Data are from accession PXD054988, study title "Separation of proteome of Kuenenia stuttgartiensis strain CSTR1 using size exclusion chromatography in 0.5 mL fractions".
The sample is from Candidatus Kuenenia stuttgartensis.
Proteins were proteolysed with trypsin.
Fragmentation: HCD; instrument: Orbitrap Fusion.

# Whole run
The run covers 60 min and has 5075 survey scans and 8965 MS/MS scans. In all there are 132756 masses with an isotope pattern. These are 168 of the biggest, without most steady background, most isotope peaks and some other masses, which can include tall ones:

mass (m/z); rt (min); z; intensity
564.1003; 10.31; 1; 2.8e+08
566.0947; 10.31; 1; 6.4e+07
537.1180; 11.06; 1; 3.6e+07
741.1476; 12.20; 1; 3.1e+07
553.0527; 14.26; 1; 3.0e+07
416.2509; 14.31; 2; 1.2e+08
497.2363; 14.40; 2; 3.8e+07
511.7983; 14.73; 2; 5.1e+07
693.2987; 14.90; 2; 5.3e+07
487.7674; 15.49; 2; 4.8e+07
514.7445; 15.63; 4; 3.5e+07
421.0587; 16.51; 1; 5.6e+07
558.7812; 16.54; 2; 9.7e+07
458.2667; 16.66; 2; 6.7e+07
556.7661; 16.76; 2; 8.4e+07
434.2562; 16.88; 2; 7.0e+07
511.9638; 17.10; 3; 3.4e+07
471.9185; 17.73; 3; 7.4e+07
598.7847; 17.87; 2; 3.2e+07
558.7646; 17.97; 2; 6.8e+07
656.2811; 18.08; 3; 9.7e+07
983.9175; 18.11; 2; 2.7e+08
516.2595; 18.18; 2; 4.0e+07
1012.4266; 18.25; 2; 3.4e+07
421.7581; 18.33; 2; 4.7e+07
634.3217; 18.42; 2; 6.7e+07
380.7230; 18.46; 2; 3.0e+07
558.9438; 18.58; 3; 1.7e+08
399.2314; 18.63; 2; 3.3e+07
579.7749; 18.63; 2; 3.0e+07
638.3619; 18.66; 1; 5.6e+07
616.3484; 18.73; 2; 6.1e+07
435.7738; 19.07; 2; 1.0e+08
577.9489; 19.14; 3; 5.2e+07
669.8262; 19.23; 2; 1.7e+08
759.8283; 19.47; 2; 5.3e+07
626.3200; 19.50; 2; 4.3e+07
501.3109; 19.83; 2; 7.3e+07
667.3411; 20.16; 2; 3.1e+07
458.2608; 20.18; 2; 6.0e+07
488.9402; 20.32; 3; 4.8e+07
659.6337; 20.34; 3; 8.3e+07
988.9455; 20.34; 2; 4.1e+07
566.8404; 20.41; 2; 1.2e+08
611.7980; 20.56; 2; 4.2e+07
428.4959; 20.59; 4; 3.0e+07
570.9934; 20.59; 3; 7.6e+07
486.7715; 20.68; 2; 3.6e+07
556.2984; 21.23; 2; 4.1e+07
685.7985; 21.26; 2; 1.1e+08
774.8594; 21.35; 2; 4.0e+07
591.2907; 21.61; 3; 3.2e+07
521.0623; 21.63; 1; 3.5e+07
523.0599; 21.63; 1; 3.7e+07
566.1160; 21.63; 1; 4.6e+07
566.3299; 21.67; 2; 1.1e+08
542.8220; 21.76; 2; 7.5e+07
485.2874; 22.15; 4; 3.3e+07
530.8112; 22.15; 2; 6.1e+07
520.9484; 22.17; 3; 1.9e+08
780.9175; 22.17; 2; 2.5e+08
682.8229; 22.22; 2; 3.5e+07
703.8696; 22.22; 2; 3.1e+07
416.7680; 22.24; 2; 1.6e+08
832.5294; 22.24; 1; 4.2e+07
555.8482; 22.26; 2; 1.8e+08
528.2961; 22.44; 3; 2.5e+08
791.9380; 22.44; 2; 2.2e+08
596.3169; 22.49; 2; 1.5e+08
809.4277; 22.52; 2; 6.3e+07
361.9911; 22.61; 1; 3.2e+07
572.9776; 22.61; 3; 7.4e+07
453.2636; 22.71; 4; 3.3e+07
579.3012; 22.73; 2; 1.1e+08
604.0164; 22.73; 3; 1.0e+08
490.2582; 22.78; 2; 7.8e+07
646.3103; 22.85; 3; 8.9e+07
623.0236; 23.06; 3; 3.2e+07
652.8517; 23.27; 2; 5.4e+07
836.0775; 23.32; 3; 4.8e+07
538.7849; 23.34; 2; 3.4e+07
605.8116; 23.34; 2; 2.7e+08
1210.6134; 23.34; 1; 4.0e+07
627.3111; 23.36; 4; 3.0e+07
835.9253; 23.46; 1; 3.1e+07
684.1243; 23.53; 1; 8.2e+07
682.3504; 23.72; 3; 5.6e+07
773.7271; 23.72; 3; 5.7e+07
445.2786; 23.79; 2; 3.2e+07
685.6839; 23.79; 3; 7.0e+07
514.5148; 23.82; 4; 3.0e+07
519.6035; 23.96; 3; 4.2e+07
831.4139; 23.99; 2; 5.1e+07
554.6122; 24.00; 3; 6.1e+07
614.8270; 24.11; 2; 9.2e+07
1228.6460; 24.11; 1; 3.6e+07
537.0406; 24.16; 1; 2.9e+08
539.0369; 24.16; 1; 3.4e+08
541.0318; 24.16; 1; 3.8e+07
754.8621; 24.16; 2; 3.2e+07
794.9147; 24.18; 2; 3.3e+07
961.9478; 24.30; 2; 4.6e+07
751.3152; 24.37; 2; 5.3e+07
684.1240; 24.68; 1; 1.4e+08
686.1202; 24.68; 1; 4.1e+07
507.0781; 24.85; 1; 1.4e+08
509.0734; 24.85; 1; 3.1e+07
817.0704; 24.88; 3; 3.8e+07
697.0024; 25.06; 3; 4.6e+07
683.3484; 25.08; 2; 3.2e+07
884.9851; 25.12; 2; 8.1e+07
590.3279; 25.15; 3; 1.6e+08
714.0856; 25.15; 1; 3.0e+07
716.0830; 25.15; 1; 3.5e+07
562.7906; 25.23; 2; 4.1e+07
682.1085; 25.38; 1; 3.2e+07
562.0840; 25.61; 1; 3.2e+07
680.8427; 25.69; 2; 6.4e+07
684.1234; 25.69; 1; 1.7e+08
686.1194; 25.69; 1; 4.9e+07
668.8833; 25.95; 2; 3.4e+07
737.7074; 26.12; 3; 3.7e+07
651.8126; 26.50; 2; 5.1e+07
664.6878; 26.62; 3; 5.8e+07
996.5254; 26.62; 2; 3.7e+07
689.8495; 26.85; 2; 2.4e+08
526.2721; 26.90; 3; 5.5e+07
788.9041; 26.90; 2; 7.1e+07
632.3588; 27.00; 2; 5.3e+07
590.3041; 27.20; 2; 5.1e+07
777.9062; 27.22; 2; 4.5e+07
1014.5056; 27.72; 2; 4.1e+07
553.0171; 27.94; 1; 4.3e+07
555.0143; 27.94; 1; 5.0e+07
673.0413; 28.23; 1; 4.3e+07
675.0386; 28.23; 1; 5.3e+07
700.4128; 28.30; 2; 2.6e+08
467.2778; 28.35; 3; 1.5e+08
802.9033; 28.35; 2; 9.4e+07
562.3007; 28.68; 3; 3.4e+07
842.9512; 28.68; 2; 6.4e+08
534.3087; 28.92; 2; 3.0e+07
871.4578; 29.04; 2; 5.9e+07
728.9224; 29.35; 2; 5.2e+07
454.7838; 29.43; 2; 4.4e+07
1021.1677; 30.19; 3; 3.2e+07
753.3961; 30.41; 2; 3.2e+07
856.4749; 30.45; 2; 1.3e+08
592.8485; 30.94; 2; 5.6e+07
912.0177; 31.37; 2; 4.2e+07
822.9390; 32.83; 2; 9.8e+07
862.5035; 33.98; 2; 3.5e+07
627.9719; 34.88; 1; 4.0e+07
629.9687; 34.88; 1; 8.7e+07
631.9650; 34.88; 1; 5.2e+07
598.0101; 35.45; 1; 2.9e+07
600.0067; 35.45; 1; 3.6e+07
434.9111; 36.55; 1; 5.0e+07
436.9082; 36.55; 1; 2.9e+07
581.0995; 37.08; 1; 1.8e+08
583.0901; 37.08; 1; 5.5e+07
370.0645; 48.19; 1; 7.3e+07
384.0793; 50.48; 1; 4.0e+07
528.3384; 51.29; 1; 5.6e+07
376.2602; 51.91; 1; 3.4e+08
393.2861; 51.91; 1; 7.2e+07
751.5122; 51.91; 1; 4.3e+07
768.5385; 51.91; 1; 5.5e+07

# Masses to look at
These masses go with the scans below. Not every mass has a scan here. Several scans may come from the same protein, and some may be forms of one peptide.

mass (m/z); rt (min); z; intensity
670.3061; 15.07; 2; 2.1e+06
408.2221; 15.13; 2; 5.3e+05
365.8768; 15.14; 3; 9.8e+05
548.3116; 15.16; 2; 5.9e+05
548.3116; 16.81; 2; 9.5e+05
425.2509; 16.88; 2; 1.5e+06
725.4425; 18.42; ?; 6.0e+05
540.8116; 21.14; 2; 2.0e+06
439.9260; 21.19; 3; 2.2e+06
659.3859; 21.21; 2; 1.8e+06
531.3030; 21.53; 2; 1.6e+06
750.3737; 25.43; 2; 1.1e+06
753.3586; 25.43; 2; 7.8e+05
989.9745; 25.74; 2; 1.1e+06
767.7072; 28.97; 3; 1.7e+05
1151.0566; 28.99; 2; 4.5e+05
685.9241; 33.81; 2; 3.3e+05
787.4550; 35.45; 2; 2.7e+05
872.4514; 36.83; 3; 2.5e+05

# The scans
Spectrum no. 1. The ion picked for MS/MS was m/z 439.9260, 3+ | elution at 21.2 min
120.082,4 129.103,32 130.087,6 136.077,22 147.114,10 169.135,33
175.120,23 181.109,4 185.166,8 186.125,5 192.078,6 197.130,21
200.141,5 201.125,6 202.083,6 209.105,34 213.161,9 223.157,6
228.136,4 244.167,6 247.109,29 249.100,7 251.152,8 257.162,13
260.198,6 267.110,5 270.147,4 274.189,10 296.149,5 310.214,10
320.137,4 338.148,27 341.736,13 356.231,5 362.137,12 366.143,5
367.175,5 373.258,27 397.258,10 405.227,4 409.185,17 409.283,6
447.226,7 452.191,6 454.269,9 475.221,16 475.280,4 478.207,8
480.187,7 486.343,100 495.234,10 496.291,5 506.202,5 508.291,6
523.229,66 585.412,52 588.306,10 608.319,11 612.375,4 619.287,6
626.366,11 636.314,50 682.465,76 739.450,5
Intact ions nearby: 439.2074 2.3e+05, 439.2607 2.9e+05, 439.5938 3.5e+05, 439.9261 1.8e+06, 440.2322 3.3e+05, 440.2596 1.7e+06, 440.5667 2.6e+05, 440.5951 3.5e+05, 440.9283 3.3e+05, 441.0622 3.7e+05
What each peak is: 175.120 -> y1 +R, 274.189 -> y2 +V, 373.258 -> y3 +V, 486.343 -> y4 +I, 585.412 -> y5 +V, 682.465 -> y6 +P, 341.736 -> y6(2+), 209.105 -> b2 +AH, 338.148 -> b3 +E, 409.185 -> b4 +A, 523.229 -> b5 +N, 636.314 -> b6 +I, 257.162 -> y2-NH3, 356.231 -> y3-NH3, 320.137 -> b3-H2O, 506.202 -> b5-NH3, 619.287 -> b6-NH3, 181.109 -> a2, 495.234 -> a5, 608.319 -> a6, 169.135 -> PV-CO internal, 185.166 -> VI-CO internal, 197.130 -> PV internal, 200.141 -> NI-CO internal, 213.161 -> VI internal, 228.136 -> NI internal, 249.100 -> HE-H2O internal, 267.110 -> HE internal, 310.214 -> IPV internal, 409.283 -> PVIV internal, 452.191 -> HEAN internal
Potential peptides:
* AHEANIPVIVVR | 0.99
Protein: Hypothetical phosphotransacetylase protein (pta, Q1Q1N4, Kuenenia stuttgartiensis)

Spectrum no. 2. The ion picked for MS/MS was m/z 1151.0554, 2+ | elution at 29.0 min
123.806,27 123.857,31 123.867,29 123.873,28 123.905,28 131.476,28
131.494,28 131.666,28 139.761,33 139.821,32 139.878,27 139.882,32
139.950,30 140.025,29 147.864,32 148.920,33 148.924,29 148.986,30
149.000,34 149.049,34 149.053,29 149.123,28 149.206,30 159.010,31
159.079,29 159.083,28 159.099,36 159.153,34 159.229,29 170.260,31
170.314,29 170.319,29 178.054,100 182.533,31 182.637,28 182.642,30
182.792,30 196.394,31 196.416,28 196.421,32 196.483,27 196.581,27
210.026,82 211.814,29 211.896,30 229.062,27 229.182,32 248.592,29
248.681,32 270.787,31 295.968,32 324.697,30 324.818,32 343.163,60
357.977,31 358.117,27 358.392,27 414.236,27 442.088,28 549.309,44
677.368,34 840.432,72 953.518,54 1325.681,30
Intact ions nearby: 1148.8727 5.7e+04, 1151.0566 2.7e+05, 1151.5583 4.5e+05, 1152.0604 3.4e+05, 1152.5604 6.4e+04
What each peak is: 549.309 -> y5, 677.368 -> y6 +Q, 840.432 -> y7 +Y, 953.518 -> y8 +I, 1325.681 -> y12, 343.163 -> b3 +IDN
Potential peptides:
* IDNVSGFNEGDTVIYQGMLTK | 0.90
Protein: phospholipase D (pld_1, Q1Q2C3, Kuenenia stuttgartiensis)

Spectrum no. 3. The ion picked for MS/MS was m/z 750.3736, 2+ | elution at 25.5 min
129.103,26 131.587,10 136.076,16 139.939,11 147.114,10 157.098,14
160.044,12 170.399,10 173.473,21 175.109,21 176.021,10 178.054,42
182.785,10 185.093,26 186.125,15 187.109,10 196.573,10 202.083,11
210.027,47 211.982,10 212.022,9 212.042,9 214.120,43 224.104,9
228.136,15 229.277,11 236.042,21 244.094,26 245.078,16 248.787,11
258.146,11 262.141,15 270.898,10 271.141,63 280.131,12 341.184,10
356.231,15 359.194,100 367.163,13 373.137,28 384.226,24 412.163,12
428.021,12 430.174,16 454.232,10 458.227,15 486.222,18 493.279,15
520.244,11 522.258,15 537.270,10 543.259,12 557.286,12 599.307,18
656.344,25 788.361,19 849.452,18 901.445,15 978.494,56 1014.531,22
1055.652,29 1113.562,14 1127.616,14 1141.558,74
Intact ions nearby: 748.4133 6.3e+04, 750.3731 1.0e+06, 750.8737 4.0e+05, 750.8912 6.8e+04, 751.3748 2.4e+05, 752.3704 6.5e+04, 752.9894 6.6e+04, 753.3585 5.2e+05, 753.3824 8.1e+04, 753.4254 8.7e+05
What each peak is: 175.109 -> y2 +GV, 262.141 -> y3 +S, 359.194 -> y4 +P, 522.258 -> y5 +Y, 788.361 -> y7 +HE, 901.445 -> y8 +I, 1014.531 -> y9 +L, 1127.616 -> y10 +I, 244.094 -> b3 +AGD, 373.137 -> b4 +E, 486.222 -> b5 +I, 599.307 -> b6 +L, 849.452 -> b8 +IH, 978.494 -> b9 +E, 1141.558 -> b10 +Y, 157.098 -> y2-H2O, 341.184 -> y4-H2O, 458.227 -> a5, 1113.562 -> a10, 412.163 -> HEY-H2O internal, 430.174 -> HEY internal, 493.279 -> LIHE internal, 543.259 -> IHEY internal, 136.076 -> Imm-Y
Potential peptides:
* AGDEILIHEYPSGV | 0.99
Protein: MOSC domain-containing protein (KsCSTR_19530, Q1Q2I9, Kuenenia stuttgartiensis)

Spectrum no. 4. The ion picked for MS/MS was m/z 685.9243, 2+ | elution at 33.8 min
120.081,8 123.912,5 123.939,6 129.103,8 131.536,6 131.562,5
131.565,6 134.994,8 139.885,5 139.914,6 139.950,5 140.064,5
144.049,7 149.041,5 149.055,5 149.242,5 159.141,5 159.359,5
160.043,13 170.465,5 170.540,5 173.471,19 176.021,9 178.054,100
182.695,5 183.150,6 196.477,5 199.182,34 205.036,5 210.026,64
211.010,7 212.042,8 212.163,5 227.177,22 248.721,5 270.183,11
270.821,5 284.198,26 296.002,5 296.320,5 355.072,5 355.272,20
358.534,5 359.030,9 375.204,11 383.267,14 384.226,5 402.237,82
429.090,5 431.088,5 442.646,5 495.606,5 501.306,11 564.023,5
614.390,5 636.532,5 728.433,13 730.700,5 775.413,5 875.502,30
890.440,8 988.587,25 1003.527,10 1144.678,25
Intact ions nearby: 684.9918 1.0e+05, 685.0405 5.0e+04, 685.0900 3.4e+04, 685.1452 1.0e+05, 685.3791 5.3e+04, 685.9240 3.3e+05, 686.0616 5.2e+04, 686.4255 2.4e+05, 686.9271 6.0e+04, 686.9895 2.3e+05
What each peak is: 402.237 -> y4, 501.306 -> y5 +V, 614.390 -> y6 +L, 728.433 -> y7 +N, 875.502 -> y8 +F, 988.587 -> y9 +I, 1144.678 -> y11 +GV, 227.177 -> b2 +LL, 284.198 -> b3 +G, 383.267 -> b4 +V, 129.103 -> y1-H2O, 384.226 -> y4-H2O, 199.182 -> a2, 355.272 -> a4, 270.183 -> LGV internal, 375.204 -> IFN internal, 120.081 -> Imm-F
Potential peptides:
* LLGVIFNLVPSAK | 0.99
Protein: Hypothetical phosphotransacetylase protein (pta, Q1Q1N4, Kuenenia stuttgartiensis)

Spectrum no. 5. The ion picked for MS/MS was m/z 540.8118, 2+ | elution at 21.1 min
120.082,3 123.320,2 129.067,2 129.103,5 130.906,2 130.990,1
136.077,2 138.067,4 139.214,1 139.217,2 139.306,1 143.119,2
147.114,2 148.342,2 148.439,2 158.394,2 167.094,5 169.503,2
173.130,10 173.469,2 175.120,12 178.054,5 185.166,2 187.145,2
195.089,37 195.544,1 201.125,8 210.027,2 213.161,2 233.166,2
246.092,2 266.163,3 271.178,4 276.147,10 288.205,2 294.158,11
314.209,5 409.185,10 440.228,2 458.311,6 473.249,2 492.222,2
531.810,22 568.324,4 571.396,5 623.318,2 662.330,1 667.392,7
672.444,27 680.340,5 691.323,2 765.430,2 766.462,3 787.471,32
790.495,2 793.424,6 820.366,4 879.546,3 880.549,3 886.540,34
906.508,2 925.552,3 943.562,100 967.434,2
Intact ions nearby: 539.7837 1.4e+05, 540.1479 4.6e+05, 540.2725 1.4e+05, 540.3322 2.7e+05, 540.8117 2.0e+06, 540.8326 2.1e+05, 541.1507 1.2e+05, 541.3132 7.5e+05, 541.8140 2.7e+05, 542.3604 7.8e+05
What each peak is: 175.120 -> y1 +R, 288.205 -> y2 +I, 458.311 -> y4 +GI, 571.396 -> y5 +L, 672.444 -> y6 +T, 787.471 -> y7 +D, 886.540 -> y8 +V, 943.562 -> y9 +G, 195.089 -> b2 +HG, 294.158 -> b3 +V, 409.185 -> b4 +D, 623.318 -> b6 +TL, 680.340 -> b7 +G, 793.424 -> b8 +I, 906.508 -> b9 +I, 271.178 -> y2-NH3, 925.552 -> y9-H2O, 276.147 -> b3-H2O, 492.222 -> b5-H2O, 662.330 -> b7-H2O, 167.094 -> a2, 266.163 -> a3, 765.430 -> a8, 531.810 -> p-H2O(2+)
Potential peptides:
* HGVDTLGIIR | 0.99
Protein: Hypothetical phosphotransacetylase protein (pta, Q1Q1N4, Kuenenia stuttgartiensis)

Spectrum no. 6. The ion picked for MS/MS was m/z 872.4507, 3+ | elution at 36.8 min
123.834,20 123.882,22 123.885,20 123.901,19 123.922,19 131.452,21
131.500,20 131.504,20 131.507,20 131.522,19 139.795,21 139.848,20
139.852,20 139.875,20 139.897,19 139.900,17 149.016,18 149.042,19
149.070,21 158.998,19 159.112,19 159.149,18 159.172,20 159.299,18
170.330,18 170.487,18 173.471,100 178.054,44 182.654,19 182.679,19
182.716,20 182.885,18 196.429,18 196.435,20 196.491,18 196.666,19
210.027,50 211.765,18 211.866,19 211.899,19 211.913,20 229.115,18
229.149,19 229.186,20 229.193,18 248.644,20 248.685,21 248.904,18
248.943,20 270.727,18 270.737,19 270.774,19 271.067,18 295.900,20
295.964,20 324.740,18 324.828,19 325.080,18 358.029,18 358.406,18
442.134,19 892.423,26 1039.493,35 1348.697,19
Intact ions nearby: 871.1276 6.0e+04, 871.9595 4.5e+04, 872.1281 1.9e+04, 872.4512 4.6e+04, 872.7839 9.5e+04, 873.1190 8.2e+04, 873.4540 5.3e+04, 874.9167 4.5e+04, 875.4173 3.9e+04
What each peak is: 892.423 -> y7, 1039.493 -> y8 +F, 1348.697 -> y11 +PVI
Potential peptides:
* ALDVNEPLQSISPVIFTEDMLQR | 0.60
Protein: Hypothetical phosphotransacetylase protein (pta, Q1Q1N4, Kuenenia stuttgartiensis), if the peptide is right

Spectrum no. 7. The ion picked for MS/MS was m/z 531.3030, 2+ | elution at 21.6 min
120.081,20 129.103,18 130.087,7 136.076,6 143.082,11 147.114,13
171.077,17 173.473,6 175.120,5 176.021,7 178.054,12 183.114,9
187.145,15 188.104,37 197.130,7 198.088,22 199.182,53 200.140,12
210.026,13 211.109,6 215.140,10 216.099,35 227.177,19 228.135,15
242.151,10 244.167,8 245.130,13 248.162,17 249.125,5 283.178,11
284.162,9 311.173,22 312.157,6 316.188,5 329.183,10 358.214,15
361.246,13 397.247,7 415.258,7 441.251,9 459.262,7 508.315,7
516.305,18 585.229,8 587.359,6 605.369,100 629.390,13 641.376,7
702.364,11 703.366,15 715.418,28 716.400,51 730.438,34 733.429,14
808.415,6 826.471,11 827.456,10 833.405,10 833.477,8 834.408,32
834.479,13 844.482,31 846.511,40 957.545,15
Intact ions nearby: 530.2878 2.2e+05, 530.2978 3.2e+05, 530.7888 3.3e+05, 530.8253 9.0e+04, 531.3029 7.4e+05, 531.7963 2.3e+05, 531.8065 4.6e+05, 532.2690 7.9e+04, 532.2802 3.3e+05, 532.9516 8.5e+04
What each peak is: 147.114 -> y1 +K, 248.162 -> y2 +T, 361.246 -> y3 +L, 508.315 -> y4 +F, 605.369 -> y5 +P, 733.429 -> y6 +Q, 846.511 -> y7 +I, 216.099 -> b2 +NT, 329.183 -> b3 +I, 129.103 -> y1-H2O, 130.087 -> y1-NH3, 587.359 -> y5-H2O, 715.418 -> y6-H2O, 716.400 -> y6-NH3, 358.214 -> y6-H2O(2+), 198.088 -> b2-H2O, 311.173 -> b3-H2O, 312.157 -> b3-NH3, 188.104 -> a2, 187.145 -> TI-CO internal, 197.130 -> TI-H2O internal, 215.140 -> TI internal, 242.151 -> IQ internal, 245.130 -> PF internal, 459.262 -> PFLT internal, 120.081 -> Imm-F
Potential peptides:
* NTIQPFLTK | 0.99
Protein: Hypothetical phosphotransacetylase protein (pta, Q1Q1N4, Kuenenia stuttgartiensis)

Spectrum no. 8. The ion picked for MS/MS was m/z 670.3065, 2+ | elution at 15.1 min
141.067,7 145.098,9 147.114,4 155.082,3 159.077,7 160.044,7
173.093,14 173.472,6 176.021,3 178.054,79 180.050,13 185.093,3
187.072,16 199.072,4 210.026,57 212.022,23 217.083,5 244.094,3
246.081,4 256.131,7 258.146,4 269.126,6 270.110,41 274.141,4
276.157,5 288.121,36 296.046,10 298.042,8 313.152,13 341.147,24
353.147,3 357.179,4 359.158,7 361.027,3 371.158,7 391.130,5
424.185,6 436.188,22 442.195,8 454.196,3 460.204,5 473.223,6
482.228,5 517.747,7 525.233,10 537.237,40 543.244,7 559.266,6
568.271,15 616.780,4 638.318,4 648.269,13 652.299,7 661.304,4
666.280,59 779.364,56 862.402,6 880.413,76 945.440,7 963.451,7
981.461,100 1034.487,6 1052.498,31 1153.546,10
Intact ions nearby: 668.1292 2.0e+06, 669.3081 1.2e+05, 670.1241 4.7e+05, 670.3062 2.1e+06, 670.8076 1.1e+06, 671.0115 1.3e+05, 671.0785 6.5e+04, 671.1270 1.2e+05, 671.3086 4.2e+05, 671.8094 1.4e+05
What each peak is: 147.114 -> y1 +K, 276.157 -> y2 +E, 436.188 -> y3 +C[Carbamidomethyl], 537.237 -> y4 +T, 666.280 -> y5 +E, 779.364 -> y6 +I, 880.413 -> y7 +T, 981.461 -> y8 +T, 1052.498 -> y9 +A, 1153.546 -> y10 +T, 187.072 -> b2 +AD, 288.121 -> b3 +T, 359.158 -> b4 +A, 460.204 -> b5 +T, 258.146 -> y2-H2O, 648.269 -> y5-H2O, 862.402 -> y7-H2O, 963.451 -> y8-H2O, 482.228 -> y8-H2O(2+), 1034.487 -> y9-H2O, 517.747 -> y9-H2O(2+), 568.271 -> y10-H2O(2+), 270.110 -> b3-H2O, 341.147 -> b4-H2O, 442.195 -> b5-H2O, 543.244 -> b6-H2O, 159.077 -> a2, 661.304 -> p-H2O(2+), 145.098 -> TA-CO internal, 155.082 -> TA-H2O internal, 173.093 -> TA internal, 199.072 -> DT-H2O internal, 217.083 -> DT internal, 256.131 -> TAT-H2O internal, 274.141 -> TAT internal, 391.130 -> ETC[Carbamidomethyl] internal
Potential peptides:
* ADTATTIETC[Carbamidomethyl]EK | 0.99
Protein: Hypothetical phosphotransacetylase protein (pta, Q1Q1N4, Kuenenia stuttgartiensis)

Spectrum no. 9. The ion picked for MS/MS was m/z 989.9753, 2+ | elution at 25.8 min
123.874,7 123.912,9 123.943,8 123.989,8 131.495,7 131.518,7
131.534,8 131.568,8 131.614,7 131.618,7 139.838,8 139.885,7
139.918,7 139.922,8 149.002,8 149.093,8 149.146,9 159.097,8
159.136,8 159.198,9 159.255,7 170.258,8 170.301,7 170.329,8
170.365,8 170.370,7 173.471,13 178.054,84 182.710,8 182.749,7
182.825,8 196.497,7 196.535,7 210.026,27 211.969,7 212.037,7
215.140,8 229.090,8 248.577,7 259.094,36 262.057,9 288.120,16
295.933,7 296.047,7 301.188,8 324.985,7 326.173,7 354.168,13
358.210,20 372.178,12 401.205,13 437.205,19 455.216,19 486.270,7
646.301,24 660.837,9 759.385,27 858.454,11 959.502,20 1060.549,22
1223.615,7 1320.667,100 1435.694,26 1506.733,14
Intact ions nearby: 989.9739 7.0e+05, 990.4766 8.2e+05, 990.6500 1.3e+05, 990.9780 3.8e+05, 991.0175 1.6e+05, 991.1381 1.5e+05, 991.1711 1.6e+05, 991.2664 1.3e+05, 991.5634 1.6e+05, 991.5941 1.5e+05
What each peak is: 301.188 -> y3 +PGK, 358.210 -> y4 +G, 486.270 -> y5 +Q, 646.301 -> y6 +C[Carbamidomethyl], 759.385 -> y7 +L, 858.454 -> y8 +V, 959.502 -> y9 +T, 1060.549 -> y10 +T, 1223.615 -> y11 +Y, 1320.667 -> y12 +P, 660.837 -> y12(2+), 1435.694 -> y13 +D, 1506.733 -> y14 +A, 259.094 -> b2 +EE, 372.178 -> b3 +L, 354.168 -> b3-H2O, 455.216 -> b4-H2O, 215.140 -> LT internal, 288.120 -> TAD internal, 401.205 -> LTAD internal
Potential peptides:
* EELTADPYTTVLC[Carbamidomethyl]QGPGK | 0.99
Protein: phospholipase D (pld_1, Q1Q2C3, Kuenenia stuttgartiensis)

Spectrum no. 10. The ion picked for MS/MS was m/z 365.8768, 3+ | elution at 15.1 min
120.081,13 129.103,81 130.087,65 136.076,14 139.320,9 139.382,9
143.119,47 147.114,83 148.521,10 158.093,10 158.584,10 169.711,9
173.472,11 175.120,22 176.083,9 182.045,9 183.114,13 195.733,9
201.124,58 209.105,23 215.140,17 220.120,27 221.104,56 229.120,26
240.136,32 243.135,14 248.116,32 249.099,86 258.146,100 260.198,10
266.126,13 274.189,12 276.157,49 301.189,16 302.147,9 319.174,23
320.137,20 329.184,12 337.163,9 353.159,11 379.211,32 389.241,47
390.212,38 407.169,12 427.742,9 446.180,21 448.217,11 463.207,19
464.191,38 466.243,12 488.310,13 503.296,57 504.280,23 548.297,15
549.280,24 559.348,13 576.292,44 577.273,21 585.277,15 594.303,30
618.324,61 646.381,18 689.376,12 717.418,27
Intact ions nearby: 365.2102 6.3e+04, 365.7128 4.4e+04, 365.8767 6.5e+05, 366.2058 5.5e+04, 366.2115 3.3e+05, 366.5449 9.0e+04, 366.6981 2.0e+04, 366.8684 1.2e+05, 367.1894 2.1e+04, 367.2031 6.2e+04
What each peak is: 147.114 -> y1 +K, 276.157 -> y2 +E, 389.241 -> y3 +I, 559.348 -> y5 +GI, 646.381 -> y6 +S, 717.418 -> y7 +A, 427.742 -> y8(2+) +H, 379.211 -> b3 +IQH, 594.303 -> b6 +ASG, 129.103 -> y1-H2O, 130.087 -> y1-NH3, 258.146 -> y2-H2O, 576.292 -> b6-H2O, 577.273 -> b6-NH3, 689.376 -> b7-H2O, 329.184 -> ASGI internal, 337.163 -> QHA internal, 353.159 -> HASG internal
Potential peptides:
* IQHASGIIEK | 0.99
Protein: Hypothetical phosphotransacetylase protein (pta, Q1Q1N4, Kuenenia stuttgartiensis)

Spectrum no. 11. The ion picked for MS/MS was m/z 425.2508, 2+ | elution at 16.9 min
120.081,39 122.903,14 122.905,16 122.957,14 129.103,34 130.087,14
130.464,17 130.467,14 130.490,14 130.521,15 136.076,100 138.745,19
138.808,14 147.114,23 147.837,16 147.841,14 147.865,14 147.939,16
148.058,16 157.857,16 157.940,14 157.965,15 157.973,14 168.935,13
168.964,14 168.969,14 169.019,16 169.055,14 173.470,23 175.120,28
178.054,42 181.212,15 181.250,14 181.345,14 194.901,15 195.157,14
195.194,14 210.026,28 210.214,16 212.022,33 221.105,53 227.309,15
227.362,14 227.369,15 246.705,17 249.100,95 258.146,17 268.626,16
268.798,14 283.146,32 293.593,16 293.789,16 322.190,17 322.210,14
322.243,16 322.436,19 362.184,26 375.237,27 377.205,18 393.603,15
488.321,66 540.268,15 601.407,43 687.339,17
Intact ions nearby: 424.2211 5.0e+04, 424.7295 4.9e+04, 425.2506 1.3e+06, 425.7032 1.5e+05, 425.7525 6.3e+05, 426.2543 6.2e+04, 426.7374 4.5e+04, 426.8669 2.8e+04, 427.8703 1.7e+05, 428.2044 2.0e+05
What each peak is: none made
Potential peptides: not identified

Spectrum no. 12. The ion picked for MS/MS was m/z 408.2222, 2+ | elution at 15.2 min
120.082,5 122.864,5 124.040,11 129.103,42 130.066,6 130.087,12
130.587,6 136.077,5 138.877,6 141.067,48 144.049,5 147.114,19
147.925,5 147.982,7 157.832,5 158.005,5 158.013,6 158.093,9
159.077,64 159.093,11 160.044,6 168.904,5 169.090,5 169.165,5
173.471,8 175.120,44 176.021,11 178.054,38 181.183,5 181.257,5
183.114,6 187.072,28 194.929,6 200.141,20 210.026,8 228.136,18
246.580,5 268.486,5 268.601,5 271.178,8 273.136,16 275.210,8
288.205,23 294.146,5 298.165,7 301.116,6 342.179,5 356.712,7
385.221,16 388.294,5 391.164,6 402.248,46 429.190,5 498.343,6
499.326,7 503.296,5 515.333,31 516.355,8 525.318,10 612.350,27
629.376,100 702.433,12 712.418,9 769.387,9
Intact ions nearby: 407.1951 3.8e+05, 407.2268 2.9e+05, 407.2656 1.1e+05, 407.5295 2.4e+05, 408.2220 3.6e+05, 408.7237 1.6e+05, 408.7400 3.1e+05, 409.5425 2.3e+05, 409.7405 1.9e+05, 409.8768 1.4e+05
What each peak is: 175.120 -> y1 +R, 288.205 -> y2 +I, 402.248 -> y3 +N, 515.333 -> y4 +L, 629.376 -> y5 +N, 187.072 -> b2 +GE, 301.116 -> b3 +N, 158.093 -> y1-NH3, 271.178 -> y2-NH3, 385.221 -> y3-NH3, 612.350 -> y5-NH3, 159.077 -> a2, 200.141 -> NL-CO internal, 228.136 -> NL internal, 342.179 -> NLN internal
Potential peptides:
* GENLNIR | 0.99
Protein: Hypothetical phosphotransacetylase protein (pta, Q1Q1N4, Kuenenia stuttgartiensis)

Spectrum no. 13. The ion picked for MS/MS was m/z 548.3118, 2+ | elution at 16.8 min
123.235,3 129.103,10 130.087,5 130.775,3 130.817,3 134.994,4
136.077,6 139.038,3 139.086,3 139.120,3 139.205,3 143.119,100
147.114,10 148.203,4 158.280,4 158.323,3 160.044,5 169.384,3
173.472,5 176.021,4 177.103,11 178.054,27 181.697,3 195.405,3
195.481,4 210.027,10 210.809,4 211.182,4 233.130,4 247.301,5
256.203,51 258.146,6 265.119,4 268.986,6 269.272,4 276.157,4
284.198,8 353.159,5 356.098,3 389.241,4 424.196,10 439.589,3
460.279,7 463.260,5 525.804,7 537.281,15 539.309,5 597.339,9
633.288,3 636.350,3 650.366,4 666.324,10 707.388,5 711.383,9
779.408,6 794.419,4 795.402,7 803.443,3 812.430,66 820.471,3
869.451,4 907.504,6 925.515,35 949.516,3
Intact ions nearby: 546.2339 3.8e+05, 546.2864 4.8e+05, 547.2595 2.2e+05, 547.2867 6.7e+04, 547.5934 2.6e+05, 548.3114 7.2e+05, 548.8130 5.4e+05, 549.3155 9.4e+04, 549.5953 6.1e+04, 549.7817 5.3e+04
Same neutral mass as scan 10, at another charge, but 2 min later. The peaks in common include that scan's y1, y2 and y3.
What each peak is: 147.114 -> y1 +K, 276.157 -> y2 +E, 389.241 -> y3 +I, 537.281 -> b5, 707.388 -> b7 +GI, 820.471 -> b8 +I, 949.516 -> b9 +E, 129.103 -> y1-H2O, 130.087 -> y1-NH3, 258.146 -> y2-H2O, 803.443 -> b8-NH3, 539.309 -> p-H2O(2+)
Potential peptides:
* IQHASGIIEK | 0.90
Protein: Hypothetical phosphotransacetylase protein (pta, Q1Q1N4, Kuenenia stuttgartiensis)

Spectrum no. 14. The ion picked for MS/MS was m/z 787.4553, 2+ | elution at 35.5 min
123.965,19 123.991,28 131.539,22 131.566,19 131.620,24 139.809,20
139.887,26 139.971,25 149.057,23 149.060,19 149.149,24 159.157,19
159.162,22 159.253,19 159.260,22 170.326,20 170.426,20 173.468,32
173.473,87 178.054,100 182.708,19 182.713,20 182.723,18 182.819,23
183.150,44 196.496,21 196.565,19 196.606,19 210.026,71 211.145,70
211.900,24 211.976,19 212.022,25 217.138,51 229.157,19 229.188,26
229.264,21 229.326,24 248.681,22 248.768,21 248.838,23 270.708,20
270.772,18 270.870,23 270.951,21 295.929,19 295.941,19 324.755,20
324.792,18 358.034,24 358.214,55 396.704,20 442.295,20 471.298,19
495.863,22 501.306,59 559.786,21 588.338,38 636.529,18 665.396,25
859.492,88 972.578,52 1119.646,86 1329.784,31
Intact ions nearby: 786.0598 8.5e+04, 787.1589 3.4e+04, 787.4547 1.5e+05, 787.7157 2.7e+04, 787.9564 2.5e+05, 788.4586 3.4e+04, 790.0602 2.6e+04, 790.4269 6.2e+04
What each peak is: 501.306 -> y5, 588.338 -> y6 +S, 859.492 -> y9 +ASL, 972.578 -> y10 +I, 1119.646 -> y11 +F, 1329.784 -> y13 +PL, 665.396 -> y13(2+), 217.138 -> a2, 358.214 -> PLF internal, 471.298 -> IPLF internal
Potential peptides:
* MIPLFIASLSPLSGK | 0.90
Protein: Hypothetical phosphotransacetylase protein (pta, Q1Q1N4, Kuenenia stuttgartiensis)

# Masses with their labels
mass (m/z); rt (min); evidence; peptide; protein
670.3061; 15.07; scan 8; ADTATTIETC[Carbamidomethyl]EK; pta
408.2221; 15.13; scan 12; GENLNIR; pta
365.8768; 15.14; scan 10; IQHASGIIEK; pta
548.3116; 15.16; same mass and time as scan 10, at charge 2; IQHASGIIEK; pta
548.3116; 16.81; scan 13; IQHASGIIEK; pta
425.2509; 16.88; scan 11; no label; -
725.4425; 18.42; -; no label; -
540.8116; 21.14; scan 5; HGVDTLGIIR; pta
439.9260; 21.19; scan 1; AHEANIPVIVVR; pta
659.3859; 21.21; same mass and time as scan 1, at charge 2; AHEANIPVIVVR; pta
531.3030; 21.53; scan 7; NTIQPFLTK; pta
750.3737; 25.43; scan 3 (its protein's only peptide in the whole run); AGDEILIHEYPSGV; MOSC domain-containing protein (Q1Q2I9) (rests on one peptide)
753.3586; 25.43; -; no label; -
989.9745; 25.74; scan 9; EELTADPYTTVLC[Carbamidomethyl]QGPGK; phospholipase D (Q1Q2C3)
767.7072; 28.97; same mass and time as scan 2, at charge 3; IDNVSGFNEGDTVIYQGMLTK; phospholipase D (Q1Q2C3)
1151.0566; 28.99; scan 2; IDNVSGFNEGDTVIYQGMLTK; phospholipase D (Q1Q2C3)
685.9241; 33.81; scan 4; LLGVIFNLVPSAK; pta
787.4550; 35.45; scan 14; MIPLFIASLSPLSGK; pta
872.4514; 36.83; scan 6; ALDVNEPLQSISPVIFTEDMLQR (uncertain); pta, if the peptide is right

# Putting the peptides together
- Scans 1, 4, 5, 7, 8, 10, 12, 13 and 14: 8 peptides of Hypothetical phosphotransacetylase protein (pta, Q1Q1N4, Kuenenia stuttgartiensis). These scans cover residues 1-15, 87-93, 166-178, 184-202, 296-319 and 332-341 of its 356 residues. Scan 6 may belong here too.
- Scans 2 and 9: 2 peptides of phospholipase D (pld_1, Q1Q2C3, Kuenenia stuttgartiensis). These scans cover residues 338-355 and 432-452 of its 471 residues.